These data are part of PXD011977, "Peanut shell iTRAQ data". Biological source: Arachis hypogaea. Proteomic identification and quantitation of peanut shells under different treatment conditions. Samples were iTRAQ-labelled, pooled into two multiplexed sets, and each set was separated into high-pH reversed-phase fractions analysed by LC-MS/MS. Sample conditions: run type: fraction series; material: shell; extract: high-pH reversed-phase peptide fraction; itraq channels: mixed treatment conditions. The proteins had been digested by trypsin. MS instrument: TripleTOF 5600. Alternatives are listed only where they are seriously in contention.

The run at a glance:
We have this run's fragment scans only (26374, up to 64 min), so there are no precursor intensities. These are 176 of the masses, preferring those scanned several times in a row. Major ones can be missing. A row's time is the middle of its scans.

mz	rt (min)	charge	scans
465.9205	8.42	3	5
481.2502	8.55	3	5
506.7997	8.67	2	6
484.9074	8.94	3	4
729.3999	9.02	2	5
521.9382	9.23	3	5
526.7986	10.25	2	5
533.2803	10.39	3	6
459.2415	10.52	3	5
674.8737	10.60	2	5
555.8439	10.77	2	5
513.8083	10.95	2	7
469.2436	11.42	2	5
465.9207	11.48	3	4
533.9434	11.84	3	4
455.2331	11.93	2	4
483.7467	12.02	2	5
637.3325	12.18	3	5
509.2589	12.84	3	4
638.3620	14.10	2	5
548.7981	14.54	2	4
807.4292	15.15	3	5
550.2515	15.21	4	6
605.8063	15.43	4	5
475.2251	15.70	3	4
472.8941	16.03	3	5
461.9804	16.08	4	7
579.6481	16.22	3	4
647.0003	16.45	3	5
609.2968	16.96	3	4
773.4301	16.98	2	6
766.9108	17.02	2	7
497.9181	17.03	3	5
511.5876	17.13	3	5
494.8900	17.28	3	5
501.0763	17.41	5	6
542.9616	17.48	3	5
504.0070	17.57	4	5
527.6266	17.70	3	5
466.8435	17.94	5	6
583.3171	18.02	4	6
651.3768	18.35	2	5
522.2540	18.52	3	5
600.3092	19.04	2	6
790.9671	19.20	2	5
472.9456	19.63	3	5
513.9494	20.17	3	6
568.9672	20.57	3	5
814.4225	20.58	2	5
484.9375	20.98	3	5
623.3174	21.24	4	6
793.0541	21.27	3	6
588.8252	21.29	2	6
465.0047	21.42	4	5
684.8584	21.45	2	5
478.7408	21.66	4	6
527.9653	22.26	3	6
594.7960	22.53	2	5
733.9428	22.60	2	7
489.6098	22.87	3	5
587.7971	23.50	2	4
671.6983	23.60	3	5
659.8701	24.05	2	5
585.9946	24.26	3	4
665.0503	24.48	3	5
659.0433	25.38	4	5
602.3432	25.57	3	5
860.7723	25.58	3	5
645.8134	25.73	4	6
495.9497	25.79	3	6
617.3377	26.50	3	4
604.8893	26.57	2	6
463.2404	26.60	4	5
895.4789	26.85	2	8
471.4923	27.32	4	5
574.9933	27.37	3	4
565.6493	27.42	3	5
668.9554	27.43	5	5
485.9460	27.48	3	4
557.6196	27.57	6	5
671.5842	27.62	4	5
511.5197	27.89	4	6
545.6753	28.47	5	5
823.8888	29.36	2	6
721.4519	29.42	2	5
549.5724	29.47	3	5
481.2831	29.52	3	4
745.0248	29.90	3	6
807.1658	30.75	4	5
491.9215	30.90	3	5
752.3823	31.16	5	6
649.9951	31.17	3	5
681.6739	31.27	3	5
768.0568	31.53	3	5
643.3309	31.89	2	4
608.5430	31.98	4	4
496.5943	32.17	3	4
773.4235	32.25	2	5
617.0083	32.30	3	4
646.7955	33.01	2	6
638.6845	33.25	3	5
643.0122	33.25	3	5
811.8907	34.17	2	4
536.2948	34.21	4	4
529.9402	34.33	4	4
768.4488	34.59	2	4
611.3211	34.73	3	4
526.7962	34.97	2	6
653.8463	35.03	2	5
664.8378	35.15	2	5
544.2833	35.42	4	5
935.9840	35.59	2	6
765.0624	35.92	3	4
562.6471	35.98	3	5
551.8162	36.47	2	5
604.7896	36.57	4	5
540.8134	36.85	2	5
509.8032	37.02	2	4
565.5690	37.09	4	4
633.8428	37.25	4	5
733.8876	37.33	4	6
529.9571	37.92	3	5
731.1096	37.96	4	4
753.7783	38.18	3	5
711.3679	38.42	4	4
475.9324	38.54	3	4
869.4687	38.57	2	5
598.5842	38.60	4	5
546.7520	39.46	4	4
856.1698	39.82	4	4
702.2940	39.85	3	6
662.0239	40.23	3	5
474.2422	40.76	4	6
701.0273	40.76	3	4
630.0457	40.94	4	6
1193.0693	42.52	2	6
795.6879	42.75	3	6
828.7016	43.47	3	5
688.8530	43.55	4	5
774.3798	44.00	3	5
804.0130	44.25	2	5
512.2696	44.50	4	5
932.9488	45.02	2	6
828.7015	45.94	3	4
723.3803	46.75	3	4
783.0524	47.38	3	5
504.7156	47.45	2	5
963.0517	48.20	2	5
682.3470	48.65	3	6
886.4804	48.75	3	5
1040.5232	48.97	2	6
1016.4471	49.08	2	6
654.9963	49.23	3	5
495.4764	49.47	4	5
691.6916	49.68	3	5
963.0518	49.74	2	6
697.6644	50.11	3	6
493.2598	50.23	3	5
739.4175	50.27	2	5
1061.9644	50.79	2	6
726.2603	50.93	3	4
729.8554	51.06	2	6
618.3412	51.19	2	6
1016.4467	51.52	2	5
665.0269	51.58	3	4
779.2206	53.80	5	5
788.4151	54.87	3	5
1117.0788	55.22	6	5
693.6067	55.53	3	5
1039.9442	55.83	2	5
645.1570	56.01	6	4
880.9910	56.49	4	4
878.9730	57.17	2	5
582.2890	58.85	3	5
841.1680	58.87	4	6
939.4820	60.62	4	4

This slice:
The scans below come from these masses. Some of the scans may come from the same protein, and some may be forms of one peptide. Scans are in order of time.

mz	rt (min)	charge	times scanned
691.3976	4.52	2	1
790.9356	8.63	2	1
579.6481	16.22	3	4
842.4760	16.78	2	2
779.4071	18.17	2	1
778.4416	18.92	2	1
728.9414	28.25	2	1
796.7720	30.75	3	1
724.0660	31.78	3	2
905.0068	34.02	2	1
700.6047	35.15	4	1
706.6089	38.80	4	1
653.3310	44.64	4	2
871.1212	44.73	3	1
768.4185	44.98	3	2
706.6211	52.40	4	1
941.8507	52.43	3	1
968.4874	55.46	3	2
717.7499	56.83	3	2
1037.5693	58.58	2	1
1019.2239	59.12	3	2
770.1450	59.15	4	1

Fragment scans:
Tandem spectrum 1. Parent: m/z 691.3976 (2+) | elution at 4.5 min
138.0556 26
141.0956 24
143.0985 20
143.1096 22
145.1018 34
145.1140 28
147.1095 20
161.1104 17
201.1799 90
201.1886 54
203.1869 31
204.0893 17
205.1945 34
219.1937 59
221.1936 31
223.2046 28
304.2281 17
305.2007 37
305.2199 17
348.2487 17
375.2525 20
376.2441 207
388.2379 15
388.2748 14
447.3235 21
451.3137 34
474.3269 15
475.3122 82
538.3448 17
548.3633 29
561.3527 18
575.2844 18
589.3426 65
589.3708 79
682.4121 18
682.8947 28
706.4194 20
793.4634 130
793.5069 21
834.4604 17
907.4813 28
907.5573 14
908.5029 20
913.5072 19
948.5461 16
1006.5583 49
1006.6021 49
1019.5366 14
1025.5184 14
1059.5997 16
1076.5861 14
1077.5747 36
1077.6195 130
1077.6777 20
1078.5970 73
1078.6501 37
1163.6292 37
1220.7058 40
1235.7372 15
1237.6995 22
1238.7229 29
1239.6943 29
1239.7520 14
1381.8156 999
ID: (itraq8)-AVNPSASK(itraq8) 70%
Protein: GRAM domain-containing protein (Ahy_A08g038490, A0A445BTK8), if the peptide is right
Explained peaks:
348.25,a1
376.24,b1
447.32,a2
451.31,y1
475.31,b2
538.34,y2
561.35,a3
682.41,precursor-H2O 2+
682.89,precursor-NH3 2+
793.46,y5
913.51,b7-H2O
1006.56,y7
1381.82,precursor

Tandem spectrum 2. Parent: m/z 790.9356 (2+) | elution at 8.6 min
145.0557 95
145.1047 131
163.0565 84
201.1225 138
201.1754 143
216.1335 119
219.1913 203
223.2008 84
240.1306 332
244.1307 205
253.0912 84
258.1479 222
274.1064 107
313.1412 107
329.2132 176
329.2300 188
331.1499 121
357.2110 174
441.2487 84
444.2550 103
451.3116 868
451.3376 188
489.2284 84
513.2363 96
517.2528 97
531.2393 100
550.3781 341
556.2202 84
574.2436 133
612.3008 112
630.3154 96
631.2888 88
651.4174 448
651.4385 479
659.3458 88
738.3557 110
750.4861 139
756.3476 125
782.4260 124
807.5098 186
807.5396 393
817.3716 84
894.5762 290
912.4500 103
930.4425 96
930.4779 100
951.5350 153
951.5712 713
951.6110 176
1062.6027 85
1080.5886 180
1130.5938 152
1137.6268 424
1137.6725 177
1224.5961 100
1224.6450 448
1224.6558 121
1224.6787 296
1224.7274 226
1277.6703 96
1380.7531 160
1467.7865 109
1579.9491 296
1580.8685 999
ID: ISGVSGEGSGVTVK(itraq8) 99%
Protein: OCEL domain-containing protein (Ahy_A09g046317, A0A445BPG3)
Explained peaks:
201.12,b2
240.13,b3-H2O
258.15,b3
357.21,b4
451.31,y1
550.38,y2
612.30,b7-H2O
630.32,b7
651.44,y3
750.49,y4
756.35,b9-H2O
782.43,precursor-NH3 2+
807.51,y5
912.45,b11-H2O
930.44,b11
951.57,y7
1062.60,y8-H2O
1137.63,y9
1224.68,y10
1380.75,y12
1467.79,y13
1580.87,precursor

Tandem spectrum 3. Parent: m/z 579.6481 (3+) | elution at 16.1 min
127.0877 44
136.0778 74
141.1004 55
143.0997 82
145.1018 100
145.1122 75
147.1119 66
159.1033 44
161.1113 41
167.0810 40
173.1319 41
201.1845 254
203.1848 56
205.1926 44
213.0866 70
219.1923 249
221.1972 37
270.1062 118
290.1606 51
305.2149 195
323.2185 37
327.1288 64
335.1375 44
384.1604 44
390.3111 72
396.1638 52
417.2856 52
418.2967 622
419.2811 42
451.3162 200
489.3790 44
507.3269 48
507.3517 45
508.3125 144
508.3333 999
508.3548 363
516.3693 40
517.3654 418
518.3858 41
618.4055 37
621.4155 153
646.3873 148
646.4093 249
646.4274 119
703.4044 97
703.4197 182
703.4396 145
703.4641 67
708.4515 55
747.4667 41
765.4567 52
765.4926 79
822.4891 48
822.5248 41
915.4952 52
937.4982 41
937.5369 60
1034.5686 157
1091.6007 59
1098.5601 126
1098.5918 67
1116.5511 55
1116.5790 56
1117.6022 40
ID: unidentified

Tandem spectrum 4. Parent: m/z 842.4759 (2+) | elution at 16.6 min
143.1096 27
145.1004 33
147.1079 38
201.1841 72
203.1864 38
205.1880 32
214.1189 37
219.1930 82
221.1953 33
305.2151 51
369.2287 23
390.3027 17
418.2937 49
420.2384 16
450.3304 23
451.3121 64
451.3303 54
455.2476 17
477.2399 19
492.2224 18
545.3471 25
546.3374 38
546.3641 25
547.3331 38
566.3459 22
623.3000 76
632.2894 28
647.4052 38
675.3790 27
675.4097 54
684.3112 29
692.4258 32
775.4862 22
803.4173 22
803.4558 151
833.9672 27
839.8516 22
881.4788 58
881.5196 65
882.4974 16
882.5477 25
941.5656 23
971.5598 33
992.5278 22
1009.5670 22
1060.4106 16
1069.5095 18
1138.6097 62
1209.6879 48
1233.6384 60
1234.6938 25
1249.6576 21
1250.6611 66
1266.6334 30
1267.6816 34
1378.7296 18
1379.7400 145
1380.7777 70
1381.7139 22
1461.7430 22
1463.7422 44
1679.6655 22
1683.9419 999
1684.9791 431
ID: (itraq8)-LQEQPAFDK(itraq8) 99%
Protein: Translationally-controlled tumor protein homolog (DS421_19g652280, A0A6B9VAY7)
Explained peaks:
305.22,whole tag
390.30,a1
418.29,b1
451.31,y1
546.36,b2
566.35,y2
647.41,a3
675.41,b3
803.46,b4
833.97,precursor-NH3 2+
881.52,y5
882.50,b5-H2O
971.56,b6
992.53,y6-NH3
1009.57,y6
1138.61,y7
1233.64,b8
1249.66,y8-NH3

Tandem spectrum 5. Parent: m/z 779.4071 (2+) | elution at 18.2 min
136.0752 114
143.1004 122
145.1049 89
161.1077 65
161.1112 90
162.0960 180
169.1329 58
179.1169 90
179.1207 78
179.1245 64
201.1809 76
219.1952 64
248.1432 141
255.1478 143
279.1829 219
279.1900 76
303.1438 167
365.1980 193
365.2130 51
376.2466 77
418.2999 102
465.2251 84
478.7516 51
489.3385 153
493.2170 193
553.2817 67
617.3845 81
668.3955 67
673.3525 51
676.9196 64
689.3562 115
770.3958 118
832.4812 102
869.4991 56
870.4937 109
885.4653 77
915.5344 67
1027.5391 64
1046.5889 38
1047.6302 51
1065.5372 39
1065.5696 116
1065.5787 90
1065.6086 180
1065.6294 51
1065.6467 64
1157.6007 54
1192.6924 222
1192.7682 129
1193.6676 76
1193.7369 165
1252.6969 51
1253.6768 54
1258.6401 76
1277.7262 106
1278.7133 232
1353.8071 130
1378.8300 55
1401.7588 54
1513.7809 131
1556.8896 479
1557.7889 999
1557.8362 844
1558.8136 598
ID: (ac)-MYRPVPVAASATPR 50%
Protein: Macro domain-containing protein (Ahy_A03g010846, A0A445DNQ2), if the peptide is right
Explained peaks:
136.08,imm(Y)
255.15,y2-NH3
465.23,a3
478.75,b8 2+
493.22,b3
673.35,y7
689.36,b5
770.40,precursor-H2O 2+
869.50,y9
885.47,b7
1027.54,b9
1065.61,y11

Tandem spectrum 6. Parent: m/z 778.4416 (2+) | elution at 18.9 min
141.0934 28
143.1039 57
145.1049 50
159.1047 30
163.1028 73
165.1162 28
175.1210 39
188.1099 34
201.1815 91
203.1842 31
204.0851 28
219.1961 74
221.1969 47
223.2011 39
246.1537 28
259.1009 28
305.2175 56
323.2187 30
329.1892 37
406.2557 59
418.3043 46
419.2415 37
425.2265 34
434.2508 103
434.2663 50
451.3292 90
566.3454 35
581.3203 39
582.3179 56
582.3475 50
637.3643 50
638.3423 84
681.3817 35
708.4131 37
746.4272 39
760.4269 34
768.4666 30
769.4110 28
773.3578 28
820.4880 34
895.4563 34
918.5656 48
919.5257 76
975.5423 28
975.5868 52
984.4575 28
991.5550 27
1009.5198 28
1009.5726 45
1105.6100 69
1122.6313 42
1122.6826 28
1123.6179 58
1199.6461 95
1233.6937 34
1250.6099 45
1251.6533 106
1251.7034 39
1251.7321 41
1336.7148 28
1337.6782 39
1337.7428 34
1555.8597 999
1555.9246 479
ID: (itraq8)-EFGPIAADK(itraq8) 90%
Protein: a variant or close relative of aspartate-semialdehyde dehydrogenase (Ahy_A03g010781, A0A445DNJ6)
Explained peaks:
406.26,a1
434.25,b1
566.35,y2
581.32,b2
638.34,b3
708.41,y4
918.57,y6
919.53,b6
975.59,y7
1105.61,y8-NH3
1122.63,y8

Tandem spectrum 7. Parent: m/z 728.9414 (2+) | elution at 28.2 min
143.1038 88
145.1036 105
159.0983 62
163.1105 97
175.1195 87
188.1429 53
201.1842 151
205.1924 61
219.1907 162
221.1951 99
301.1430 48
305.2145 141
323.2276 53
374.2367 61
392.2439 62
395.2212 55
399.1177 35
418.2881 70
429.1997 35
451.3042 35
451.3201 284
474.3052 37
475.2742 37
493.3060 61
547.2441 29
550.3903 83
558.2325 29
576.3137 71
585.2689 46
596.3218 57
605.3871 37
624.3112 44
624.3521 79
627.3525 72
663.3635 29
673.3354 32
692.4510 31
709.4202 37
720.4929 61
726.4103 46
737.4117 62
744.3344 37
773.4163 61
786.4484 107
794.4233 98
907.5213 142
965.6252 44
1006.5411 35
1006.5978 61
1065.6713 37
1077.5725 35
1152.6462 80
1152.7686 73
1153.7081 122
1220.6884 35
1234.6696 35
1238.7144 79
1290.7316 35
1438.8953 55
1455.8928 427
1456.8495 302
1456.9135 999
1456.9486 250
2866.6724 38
ID: (itraq8)-STMLGLVK(itraq8) 90%
Protein: T-complex protein 1 subunit gamma (Ahy_B09g097473, A0A444XPS3)
Explained peaks:
305.21,whole tag
392.24,b1
451.32,y1
474.31,y6-NH3 2+
475.27,b2-H2O
550.39,y2
709.42,a4
720.49,y4
737.41,b4
794.42,b5
907.52,b6
1006.60,b7
1065.67,y7

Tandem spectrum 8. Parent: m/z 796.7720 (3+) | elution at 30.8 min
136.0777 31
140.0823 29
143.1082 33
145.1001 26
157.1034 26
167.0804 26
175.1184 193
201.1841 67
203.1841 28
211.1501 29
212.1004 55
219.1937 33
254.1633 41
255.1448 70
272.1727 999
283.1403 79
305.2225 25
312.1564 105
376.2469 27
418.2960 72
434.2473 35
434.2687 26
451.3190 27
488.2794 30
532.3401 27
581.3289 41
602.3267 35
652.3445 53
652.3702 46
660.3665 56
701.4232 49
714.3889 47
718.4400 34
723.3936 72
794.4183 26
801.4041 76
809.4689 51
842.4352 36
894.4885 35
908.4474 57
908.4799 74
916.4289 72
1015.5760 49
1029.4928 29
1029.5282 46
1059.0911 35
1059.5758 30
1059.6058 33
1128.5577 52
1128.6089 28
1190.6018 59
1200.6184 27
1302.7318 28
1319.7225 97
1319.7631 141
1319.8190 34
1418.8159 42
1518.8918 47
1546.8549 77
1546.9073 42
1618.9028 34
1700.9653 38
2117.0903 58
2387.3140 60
ID: (itraq8)-ISGRPLYLDVQATSPVDPR 90%
Protein: Aminotransferase class V domain-containing protein (Ahy_B05g079754, A0A444ZAT5)
Explained peaks:
136.08,imm(Y)
175.12,y1
254.16,y2-H2O
255.14,y2-NH3
272.17,y2
312.16,internal PVD
418.30,b1
652.34,y6-H2O
701.42,b4-NH3
718.44,b4
809.47,b12 2+
842.44,y8
894.49,b14-H2O 2+
1059.09,b17 2+
1302.73,b9-NH3
1319.76,b9
1418.82,b10
1518.89,a11
1546.91,b11
1700.97,b13-H2O

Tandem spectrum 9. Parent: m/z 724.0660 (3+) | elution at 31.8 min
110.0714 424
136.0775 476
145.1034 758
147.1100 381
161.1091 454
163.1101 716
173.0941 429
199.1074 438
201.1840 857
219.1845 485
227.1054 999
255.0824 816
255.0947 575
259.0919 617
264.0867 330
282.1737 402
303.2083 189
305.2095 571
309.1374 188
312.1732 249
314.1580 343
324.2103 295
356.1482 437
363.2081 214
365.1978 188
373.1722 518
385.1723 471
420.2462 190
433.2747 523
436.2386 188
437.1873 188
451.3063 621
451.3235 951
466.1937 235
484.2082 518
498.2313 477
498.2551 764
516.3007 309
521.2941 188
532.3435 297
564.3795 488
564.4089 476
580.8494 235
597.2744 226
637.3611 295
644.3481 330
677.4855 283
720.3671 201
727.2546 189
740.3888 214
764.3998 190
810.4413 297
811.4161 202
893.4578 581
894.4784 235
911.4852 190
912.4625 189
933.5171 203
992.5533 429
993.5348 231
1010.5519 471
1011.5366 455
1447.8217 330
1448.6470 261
ID: (itraq8)-QTFETVPEEQLLK(itraq8) 99%
Protein: GRAM domain-containing protein (Ahy_A08g038490, A0A445BTK8)
Explained peaks:
433.27,b1
451.32,y1
564.41,y2
580.85,y7 2+
677.49,y3
810.44,b4
893.46,b5-H2O
911.49,b5
992.55,b6-H2O
993.53,b6-NH3
1010.55,b6

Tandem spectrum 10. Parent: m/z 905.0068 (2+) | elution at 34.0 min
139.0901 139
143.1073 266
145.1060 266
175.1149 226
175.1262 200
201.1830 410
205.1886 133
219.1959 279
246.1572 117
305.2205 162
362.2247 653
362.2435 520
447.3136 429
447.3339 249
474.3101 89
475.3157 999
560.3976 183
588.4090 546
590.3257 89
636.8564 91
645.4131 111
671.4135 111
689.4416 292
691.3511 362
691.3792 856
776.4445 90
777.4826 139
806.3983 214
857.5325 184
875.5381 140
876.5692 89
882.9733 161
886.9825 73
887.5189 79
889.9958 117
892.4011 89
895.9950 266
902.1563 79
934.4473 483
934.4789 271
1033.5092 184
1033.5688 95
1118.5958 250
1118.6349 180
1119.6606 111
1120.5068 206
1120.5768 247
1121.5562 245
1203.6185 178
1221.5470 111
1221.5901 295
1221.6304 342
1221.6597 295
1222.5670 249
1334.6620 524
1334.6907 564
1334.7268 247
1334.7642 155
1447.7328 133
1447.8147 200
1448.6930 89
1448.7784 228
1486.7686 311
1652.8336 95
ID: (itraq8)-GILTSVQDTASSVAR 99%
Protein: Plastid lipid-associated protein/fibrillin conserved domain-containing protein (Ahy_A04g021162, A0A445DJV5)
Explained peaks:
246.16,y2
475.32,b2
560.40,a3
588.41,b3
590.33,y6
689.44,b4
691.38,y7
806.40,y8
857.53,b6-H2O
875.54,b6
896.00,precursor-H2O 2+
934.45,y9
1033.51,y10
1118.63,b8
1120.58,y11
1203.62,y12-H2O
1221.59,y12
1334.69,y13
1447.73,b12-NH3

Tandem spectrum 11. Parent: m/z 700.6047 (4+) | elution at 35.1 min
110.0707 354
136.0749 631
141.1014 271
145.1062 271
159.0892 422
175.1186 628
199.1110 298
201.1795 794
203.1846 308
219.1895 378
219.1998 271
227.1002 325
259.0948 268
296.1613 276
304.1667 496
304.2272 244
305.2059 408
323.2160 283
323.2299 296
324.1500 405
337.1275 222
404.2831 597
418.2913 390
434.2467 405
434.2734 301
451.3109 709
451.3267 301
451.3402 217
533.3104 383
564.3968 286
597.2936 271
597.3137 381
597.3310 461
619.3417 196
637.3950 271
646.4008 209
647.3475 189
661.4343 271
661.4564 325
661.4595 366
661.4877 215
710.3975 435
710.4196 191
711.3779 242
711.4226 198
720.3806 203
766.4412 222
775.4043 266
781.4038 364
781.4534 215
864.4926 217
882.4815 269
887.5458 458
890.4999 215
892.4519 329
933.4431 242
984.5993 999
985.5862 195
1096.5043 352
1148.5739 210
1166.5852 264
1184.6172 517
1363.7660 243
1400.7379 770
ID: (itraq8)-EYLATTGSGIMEEEPPEPLK(itraq8) 99%
Protein: Uncharacterized protein (Ahy_B04g070219, A0A444ZFR5)
Explained peaks:
136.07,imm(Y)
434.25,b1
451.31,y1
564.40,y2
597.31,b2
661.46,y3
710.40,b3
882.48,b5
887.55,y5
984.60,y6
1166.59,b9-H2O
1184.62,b9

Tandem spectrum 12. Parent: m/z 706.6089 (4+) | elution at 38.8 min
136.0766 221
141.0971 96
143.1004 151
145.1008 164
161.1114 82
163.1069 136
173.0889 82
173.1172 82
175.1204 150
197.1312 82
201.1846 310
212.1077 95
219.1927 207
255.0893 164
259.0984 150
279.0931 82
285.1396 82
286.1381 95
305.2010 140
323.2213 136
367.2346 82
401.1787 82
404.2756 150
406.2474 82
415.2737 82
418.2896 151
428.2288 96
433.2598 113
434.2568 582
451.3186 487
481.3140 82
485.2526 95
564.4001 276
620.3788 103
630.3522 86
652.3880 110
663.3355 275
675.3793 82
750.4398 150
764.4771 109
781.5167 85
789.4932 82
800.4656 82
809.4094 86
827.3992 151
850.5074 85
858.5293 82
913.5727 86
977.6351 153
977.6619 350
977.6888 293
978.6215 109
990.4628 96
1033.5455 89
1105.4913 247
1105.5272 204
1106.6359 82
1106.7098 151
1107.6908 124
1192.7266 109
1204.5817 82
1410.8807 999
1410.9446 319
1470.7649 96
ID: (itraq8)-ETEYYDVLGVSPTATEAEIK(itraq8) 90%
Protein: J domain-containing protein (Ahy_B06g085851, A0A444YVX1)
Explained peaks:
136.08,imm(Y)
286.14,internal SPT
434.26,b1
451.32,y1
564.40,y2
764.48,y4
809.41,b4-H2O
827.40,b4
990.46,b5
1105.49,b6
1204.58,b7

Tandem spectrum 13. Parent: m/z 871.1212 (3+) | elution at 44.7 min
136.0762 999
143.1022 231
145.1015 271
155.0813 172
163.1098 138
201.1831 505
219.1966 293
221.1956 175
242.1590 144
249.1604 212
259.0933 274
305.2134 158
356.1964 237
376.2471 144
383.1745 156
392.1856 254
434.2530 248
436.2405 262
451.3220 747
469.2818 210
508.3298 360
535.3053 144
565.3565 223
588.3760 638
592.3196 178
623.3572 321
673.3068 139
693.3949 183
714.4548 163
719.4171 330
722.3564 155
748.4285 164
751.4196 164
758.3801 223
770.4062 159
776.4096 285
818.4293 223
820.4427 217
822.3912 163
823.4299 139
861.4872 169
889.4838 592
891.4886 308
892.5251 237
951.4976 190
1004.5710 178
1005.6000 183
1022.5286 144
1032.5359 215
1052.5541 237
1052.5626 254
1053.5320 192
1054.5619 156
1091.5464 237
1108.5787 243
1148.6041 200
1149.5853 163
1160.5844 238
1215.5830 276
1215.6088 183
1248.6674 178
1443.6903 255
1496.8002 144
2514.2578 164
ID: (itraq8)-ETGPSLYYIDYIATMHK(itraq8) with an M+1 precursor 99%
Protein: Proteasome subunit beta (Ahy_B03g065046, A0A445A0P3)
Explained peaks:
136.08,imm(Y)
305.21,whole tag
434.25,b1
451.32,y1
535.31,b2
588.38,y2
592.32,b3
719.42,y3
776.41,b5
889.48,b6
891.49,y5
1004.57,y6
1052.55,b7
1215.61,b8

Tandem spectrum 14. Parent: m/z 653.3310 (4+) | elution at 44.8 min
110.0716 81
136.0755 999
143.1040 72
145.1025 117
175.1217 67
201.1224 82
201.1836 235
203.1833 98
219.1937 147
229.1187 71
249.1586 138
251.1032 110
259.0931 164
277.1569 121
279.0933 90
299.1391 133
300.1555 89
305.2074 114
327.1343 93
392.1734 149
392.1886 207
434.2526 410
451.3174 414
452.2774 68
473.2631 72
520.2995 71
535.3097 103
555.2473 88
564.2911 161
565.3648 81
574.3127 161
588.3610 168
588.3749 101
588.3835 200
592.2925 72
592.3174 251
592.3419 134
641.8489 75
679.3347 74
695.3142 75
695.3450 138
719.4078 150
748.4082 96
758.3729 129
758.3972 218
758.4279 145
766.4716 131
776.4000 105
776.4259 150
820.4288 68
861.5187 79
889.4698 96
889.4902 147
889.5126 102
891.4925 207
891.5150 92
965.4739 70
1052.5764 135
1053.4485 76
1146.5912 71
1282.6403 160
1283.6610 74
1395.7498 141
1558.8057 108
ID: (itraq8)-ETGPSLYYIDYIATMHK(itraq8) 99%
Protein: Proteasome subunit beta (Ahy_B03g065046, A0A445A0P3)
Explained peaks:
110.07,imm(H)
136.08,imm(Y)
201.12,internal SL
229.12,internal ID
251.10,internal DY-CO
279.09,internal DY
299.14,internal YY-CO
327.13,internal YY
434.25,b1
451.32,y1
535.31,b2
574.31,b3-H2O
588.37,y2
592.32,b3
641.85,y8 2+
719.41,y3
748.41,a5
758.40,b5-H2O
776.40,b5
889.49,b6
891.49,y5
1052.58,b7
1395.75,y9
1558.81,y10

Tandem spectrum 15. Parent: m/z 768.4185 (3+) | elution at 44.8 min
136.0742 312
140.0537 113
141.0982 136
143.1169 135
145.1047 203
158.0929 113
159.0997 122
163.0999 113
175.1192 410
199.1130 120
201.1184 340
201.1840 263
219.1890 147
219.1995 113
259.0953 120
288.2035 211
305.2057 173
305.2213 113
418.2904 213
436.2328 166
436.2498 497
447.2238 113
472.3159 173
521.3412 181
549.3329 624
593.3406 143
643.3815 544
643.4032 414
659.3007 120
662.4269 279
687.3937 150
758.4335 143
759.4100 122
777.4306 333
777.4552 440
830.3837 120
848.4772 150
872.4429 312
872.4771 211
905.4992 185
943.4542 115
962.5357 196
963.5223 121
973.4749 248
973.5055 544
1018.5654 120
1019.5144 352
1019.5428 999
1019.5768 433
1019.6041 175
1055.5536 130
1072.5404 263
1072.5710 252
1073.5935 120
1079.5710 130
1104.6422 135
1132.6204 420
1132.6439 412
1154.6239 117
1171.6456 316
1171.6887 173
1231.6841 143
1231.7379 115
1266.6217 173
ID: (itraq8)-MLLDAGGGIVVTNDGNAILR 99%
Protein: T-complex protein 1 subunit gamma (Ahy_B09g097473, A0A444XPS3)
Explained peaks:
158.09,y1-NH3
175.12,y1
288.20,y2
436.25,b1
472.32,y4
521.34,a2
549.33,b2
643.38,y6
662.43,b3
777.46,b4
848.48,b5
872.44,y8
905.50,b6
962.54,b7
973.51,y9
1019.54,b8
1055.55,y10-NH3
1072.57,y10
1132.64,b9
1154.62,y11-NH3
1171.65,y11
1231.68,b10

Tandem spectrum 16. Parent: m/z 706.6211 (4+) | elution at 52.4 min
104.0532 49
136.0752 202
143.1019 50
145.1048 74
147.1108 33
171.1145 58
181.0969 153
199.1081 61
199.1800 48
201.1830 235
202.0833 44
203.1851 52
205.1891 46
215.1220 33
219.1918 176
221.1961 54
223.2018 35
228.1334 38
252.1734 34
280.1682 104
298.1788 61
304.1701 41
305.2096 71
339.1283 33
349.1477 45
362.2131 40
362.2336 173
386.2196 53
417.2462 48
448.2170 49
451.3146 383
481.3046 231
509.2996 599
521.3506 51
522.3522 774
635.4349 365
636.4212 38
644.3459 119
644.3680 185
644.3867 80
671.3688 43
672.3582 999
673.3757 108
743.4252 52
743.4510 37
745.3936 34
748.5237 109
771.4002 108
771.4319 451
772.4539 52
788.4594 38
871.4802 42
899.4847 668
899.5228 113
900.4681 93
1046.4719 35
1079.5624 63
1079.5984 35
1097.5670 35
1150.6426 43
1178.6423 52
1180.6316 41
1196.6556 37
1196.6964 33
ID: (itraq8)-GFYVQPTVFSNVEDGMLIAK(itraq8) 99%
Protein: aldehyde dehydrogenase (NAD(+)) (Ahy_B03g062736, A0A444ZVP7)
Explained peaks:
104.05,imm(M)
136.08,imm(Y)
181.10,internal PT-H2O
199.11,internal PT
228.13,internal VQ
305.21,whole tag
349.15,internal FSN
362.23,b1
448.22,internal VFSN
451.31,y1
481.30,a2
509.30,b2
522.35,y2
635.43,y3
644.37,a3
672.36,b3
748.52,y4
771.43,b4
899.48,b5
1079.56,b7-H2O
1097.57,b7
1178.64,b8-H2O
1180.63,y8
1196.66,b8

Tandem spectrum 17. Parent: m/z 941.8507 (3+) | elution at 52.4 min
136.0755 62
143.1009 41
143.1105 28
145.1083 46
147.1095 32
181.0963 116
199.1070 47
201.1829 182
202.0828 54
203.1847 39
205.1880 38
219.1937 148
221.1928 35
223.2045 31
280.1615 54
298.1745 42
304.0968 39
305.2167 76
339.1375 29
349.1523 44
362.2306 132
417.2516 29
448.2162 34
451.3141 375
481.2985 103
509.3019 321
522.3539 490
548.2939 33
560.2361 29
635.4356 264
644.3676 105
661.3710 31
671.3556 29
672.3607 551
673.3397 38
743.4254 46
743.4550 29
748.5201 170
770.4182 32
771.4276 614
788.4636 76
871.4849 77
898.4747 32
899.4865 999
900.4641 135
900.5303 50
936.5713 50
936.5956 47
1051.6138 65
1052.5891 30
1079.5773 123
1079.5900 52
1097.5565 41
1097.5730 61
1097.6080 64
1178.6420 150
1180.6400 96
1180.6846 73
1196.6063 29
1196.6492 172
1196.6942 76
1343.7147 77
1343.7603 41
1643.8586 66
The same neutral mass as scan 16, at another charge and at about the same time. The peaks in common include that scan's b5, b7, b8, y1, y2, y3, y4 and y8.
ID: (itraq8)-GFYVQPTVFSNVEDGMLIAK(itraq8) 99%
Protein: aldehyde dehydrogenase (NAD(+)) (Ahy_B03g062736, A0A444ZVP7)
Explained peaks:
136.08,imm(Y)
181.10,internal PT-H2O
199.11,internal PT
202.08,internal SN
280.16,internal PTV-H2O
298.17,internal PTV
362.23,b1
448.22,internal VFSN
451.31,y1
481.30,a2
509.30,b2
522.35,y2
635.44,y3
644.37,a3
672.36,b3
748.52,y4
771.43,b4
899.49,b5
936.60,y6
1051.61,y7
1079.58,b7-H2O
1097.57,b7
1178.64,b8-H2O
1180.64,y8
1196.65,b8
1343.71,b9
1643.86,b12

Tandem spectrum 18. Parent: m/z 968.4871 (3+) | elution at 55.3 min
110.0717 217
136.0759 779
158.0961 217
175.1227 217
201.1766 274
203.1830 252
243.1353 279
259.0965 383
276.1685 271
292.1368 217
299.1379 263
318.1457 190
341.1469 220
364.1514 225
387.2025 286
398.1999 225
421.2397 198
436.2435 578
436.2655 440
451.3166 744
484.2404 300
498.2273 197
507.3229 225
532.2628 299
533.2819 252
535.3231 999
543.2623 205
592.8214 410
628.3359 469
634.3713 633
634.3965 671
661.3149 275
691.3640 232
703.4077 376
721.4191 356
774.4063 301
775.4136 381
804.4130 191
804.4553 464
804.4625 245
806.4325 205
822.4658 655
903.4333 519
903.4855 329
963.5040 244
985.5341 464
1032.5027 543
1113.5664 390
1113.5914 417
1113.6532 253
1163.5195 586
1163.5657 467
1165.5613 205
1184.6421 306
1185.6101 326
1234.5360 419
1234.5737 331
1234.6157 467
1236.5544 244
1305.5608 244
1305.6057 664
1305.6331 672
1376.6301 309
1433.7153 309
ID: (itraq8)-MVVSTYQAASGAGAAAMEELEQQTR 99%
Protein: aspartate-semialdehyde dehydrogenase (Ahy_A03g010781, A0A445DNJ6)
Explained peaks:
136.08,imm(Y)
276.17,y2
387.20,y3-NH3
507.32,a2
535.32,b2
634.40,b3
661.31,y5
703.41,b4-H2O
721.42,b4
774.41,y6
804.46,b5-H2O
822.47,b5
985.53,b6
1032.50,y8
1113.59,b7
1163.52,y9
1184.64,b8
1234.57,y10
1305.61,y11
1376.63,y12

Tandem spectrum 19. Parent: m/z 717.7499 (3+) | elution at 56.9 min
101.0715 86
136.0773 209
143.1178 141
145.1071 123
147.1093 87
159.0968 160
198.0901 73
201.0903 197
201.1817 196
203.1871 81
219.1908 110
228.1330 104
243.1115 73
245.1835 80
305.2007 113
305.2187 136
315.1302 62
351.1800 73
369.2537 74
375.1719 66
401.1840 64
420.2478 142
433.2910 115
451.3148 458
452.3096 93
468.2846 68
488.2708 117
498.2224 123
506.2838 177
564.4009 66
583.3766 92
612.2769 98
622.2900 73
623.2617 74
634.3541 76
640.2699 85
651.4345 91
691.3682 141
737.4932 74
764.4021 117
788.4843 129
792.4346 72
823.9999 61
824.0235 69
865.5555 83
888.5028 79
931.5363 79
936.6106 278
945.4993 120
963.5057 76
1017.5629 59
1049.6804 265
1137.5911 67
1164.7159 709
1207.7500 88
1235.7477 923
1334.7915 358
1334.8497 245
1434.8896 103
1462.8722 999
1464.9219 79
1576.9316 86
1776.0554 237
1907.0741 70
ID: (itraq8)-K(itraq8)GAALN(deam)AVQIAEMLL 99%
Protein: aspartate-semialdehyde dehydrogenase (Ahy_A03g010781, A0A445DNJ6)
Explained peaks:
101.07,imm(Q)
228.13,internal VQ
245.18,y2
369.25,b1 2+
433.29,b3 2+
737.49,b1
788.48,b10 2+
824.00,b11 2+
865.56,b3
936.61,b4
1049.68,b5
1164.72,b6
1207.75,a7
1235.75,b7
1334.85,b8
1462.87,b9
1776.06,b12
1907.07,b13

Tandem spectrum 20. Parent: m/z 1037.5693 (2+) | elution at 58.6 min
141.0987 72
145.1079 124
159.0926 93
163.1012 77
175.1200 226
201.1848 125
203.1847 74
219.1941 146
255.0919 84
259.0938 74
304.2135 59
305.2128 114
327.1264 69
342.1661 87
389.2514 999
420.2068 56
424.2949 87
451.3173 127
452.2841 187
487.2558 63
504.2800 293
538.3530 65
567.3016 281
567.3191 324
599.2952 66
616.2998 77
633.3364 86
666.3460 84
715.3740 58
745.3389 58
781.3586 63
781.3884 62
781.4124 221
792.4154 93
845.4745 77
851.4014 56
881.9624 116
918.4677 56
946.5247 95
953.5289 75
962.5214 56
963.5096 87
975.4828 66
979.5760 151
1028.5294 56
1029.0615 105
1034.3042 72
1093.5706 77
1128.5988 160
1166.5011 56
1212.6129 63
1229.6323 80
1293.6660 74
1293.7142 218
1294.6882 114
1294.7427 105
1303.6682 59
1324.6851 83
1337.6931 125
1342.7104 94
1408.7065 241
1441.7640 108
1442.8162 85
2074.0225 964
ID: no reliable match

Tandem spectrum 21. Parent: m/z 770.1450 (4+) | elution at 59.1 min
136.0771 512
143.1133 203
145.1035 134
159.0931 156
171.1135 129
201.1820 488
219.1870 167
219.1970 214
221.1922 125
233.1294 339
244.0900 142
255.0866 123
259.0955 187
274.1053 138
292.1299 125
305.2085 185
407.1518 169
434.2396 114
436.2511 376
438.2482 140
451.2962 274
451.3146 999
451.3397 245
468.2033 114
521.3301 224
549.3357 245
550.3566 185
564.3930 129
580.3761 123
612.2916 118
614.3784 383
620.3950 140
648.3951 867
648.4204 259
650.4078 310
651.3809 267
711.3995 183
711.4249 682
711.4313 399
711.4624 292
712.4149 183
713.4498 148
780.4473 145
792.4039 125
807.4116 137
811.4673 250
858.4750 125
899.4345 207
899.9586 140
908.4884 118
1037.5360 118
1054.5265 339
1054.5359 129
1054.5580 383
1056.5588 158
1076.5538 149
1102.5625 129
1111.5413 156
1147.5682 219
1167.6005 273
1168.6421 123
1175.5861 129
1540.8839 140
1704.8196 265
ID: (itraq8)-MLVYQDLLTGDELLSDSFPYK(itraq8) with a sodium ion in place of a proton (+21.982 Da) (unlocalised) 90%
Protein: Translationally-controlled tumor protein homolog (DS421_19g652280, A0A6B9VAY7)
Explained peaks:
136.08,imm(Y)
305.21,whole tag
407.15,internal YQD
436.25,b1
451.31,y1
549.34,b2
614.38,y2
648.40,b3
711.43,y3
811.47,b4
899.43,y13 2+
1037.54,b6-NH3
1054.56,b6
1704.82,b12

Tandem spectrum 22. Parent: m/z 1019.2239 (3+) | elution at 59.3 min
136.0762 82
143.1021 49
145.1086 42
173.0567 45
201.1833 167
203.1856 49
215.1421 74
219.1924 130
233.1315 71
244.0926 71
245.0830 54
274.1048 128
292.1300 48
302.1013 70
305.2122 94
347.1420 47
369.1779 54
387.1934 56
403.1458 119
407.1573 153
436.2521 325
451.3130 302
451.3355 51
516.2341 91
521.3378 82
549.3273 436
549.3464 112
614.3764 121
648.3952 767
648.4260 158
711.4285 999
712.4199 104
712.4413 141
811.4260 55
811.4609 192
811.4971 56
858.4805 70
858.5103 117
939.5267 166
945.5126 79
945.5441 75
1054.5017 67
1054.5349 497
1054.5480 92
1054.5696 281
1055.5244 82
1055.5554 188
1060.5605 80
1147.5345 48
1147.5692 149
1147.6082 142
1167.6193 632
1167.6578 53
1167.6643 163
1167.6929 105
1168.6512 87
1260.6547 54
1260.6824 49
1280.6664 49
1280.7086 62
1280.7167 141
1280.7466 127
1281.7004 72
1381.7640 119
Against scan 21, the neutral mass is about 21.90 Da lighter. Shared peaks include scan 21's b1, b2, b3, b4, b6, y1, y2 and y3.
ID: (itraq8)-MLVYQDLLTGDELLSDSFPYK(itraq8) 99%
Protein: Translationally-controlled tumor protein homolog (DS421_19g652280, A0A6B9VAY7)
Explained peaks:
136.08,imm(Y)
173.06,internal GD
244.09,internal QD
292.13,internal YQ
305.21,whole tag
403.15,internal TGDE
407.16,internal YQD
436.25,b1
451.31,y1
521.34,a2
549.35,b2
614.38,y2
648.40,b3
711.43,y3
811.46,b4
858.51,y4
939.53,b5
945.54,y5
1054.55,b6
1060.56,y6
1147.61,y7
1167.62,b7
1260.68,y8
1280.72,b8
1381.76,b9

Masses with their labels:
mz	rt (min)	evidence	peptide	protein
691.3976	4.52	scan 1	(itraq8)-AVNPSASK(itraq8) (uncertain)	GRAM domain-containing protein (A0A445BTK8), if the peptide is right
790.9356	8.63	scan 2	ISGVSGEGSGVTVK(itraq8)	OCEL domain-containing protein (A0A445BPG3)
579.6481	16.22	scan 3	unknown	-
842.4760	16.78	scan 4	(itraq8)-LQEQPAFDK(itraq8)	Translationally-controlled tumor protein homolog (A0A6B9VAY7)
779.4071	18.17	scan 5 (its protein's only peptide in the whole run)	(ac)-MYRPVPVAASATPR (only a guess)	Macro domain-containing protein (A0A445DNQ2), if the peptide is right (rests on one peptide)
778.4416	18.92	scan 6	(itraq8)-EFGPIAADK(itraq8)	a variant or close relative of aspartate-semialdehyde dehydrogenase (A0A445DNJ6)
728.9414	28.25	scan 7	(itraq8)-STMLGLVK(itraq8)	T-complex protein 1 subunit gamma (A0A444XPS3)
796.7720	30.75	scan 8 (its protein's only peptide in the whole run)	(itraq8)-ISGRPLYLDVQATSPVDPR	Aminotransferase class V domain-containing protein (A0A444ZAT5) (rests on one peptide)
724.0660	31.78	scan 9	(itraq8)-QTFETVPEEQLLK(itraq8)	GRAM domain-containing protein (A0A445BTK8)
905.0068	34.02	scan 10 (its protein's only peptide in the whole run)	(itraq8)-GILTSVQDTASSVAR	Plastid lipid-associated protein/fibrillin conserved domain-containing protein (A0A445DJV5) (rests on one peptide)
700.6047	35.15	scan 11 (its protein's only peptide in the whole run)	(itraq8)-EYLATTGSGIMEEEPPEPLK(itraq8)	Uncharacterized protein (A0A444ZFR5) (rests on one peptide)
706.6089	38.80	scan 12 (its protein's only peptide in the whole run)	(itraq8)-ETEYYDVLGVSPTATEAEIK(itraq8)	J domain-containing protein (A0A444YVX1) (rests on one peptide)
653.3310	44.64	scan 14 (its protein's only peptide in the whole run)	(itraq8)-ETGPSLYYIDYIATMHK(itraq8)	Proteasome subunit beta (A0A445A0P3) (rests on one peptide)
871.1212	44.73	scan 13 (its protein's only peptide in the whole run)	(itraq8)-ETGPSLYYIDYIATMHK(itraq8) with an M+1 precursor	Proteasome subunit beta (A0A445A0P3) (rests on one peptide)
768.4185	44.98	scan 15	(itraq8)-MLLDAGGGIVVTNDGNAILR	T-complex protein 1 subunit gamma (A0A444XPS3)
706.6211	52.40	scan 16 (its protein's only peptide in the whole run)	(itraq8)-GFYVQPTVFSNVEDGMLIAK(itraq8)	aldehyde dehydrogenase (NAD(+)) (A0A444ZVP7) (rests on one peptide)
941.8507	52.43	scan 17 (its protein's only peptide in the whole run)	(itraq8)-GFYVQPTVFSNVEDGMLIAK(itraq8)	aldehyde dehydrogenase (NAD(+)) (A0A444ZVP7) (rests on one peptide)
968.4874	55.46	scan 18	(itraq8)-MVVSTYQAASGAGAAAMEELEQQTR	aspartate-semialdehyde dehydrogenase (A0A445DNJ6)
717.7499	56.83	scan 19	(itraq8)-K(itraq8)GAALN(deam)AVQIAEMLL	aspartate-semialdehyde dehydrogenase (A0A445DNJ6)
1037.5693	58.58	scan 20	unknown	-
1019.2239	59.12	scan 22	(itraq8)-MLVYQDLLTGDELLSDSFPYK(itraq8)	Translationally-controlled tumor protein homolog (A0A6B9VAY7)
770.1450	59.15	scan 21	(itraq8)-MLVYQDLLTGDELLSDSFPYK(itraq8) with a sodium ion in place of a proton (+21.982 Da) (unlocalised)	Translationally-controlled tumor protein homolog (A0A6B9VAY7)

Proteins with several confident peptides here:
- Scans 4, 21 and 22: 2 peptides of Translationally-controlled tumor protein homolog (DS421_19g652280, A0A6B9VAY7). These scans cover residues 88-108 and 163-171 of its 255 residues.
- Scans 6, 18 and 19: 3 peptides of aspartate-semialdehyde dehydrogenase (Ahy_A03g010781, A0A445DNJ6) or of its close relatives.
- Scans 7 and 15: 2 peptides of T-complex protein 1 subunit gamma (Ahy_B09g097473, A0A444XPS3). These scans cover residues 47-66 and 148-155 of its 557 residues.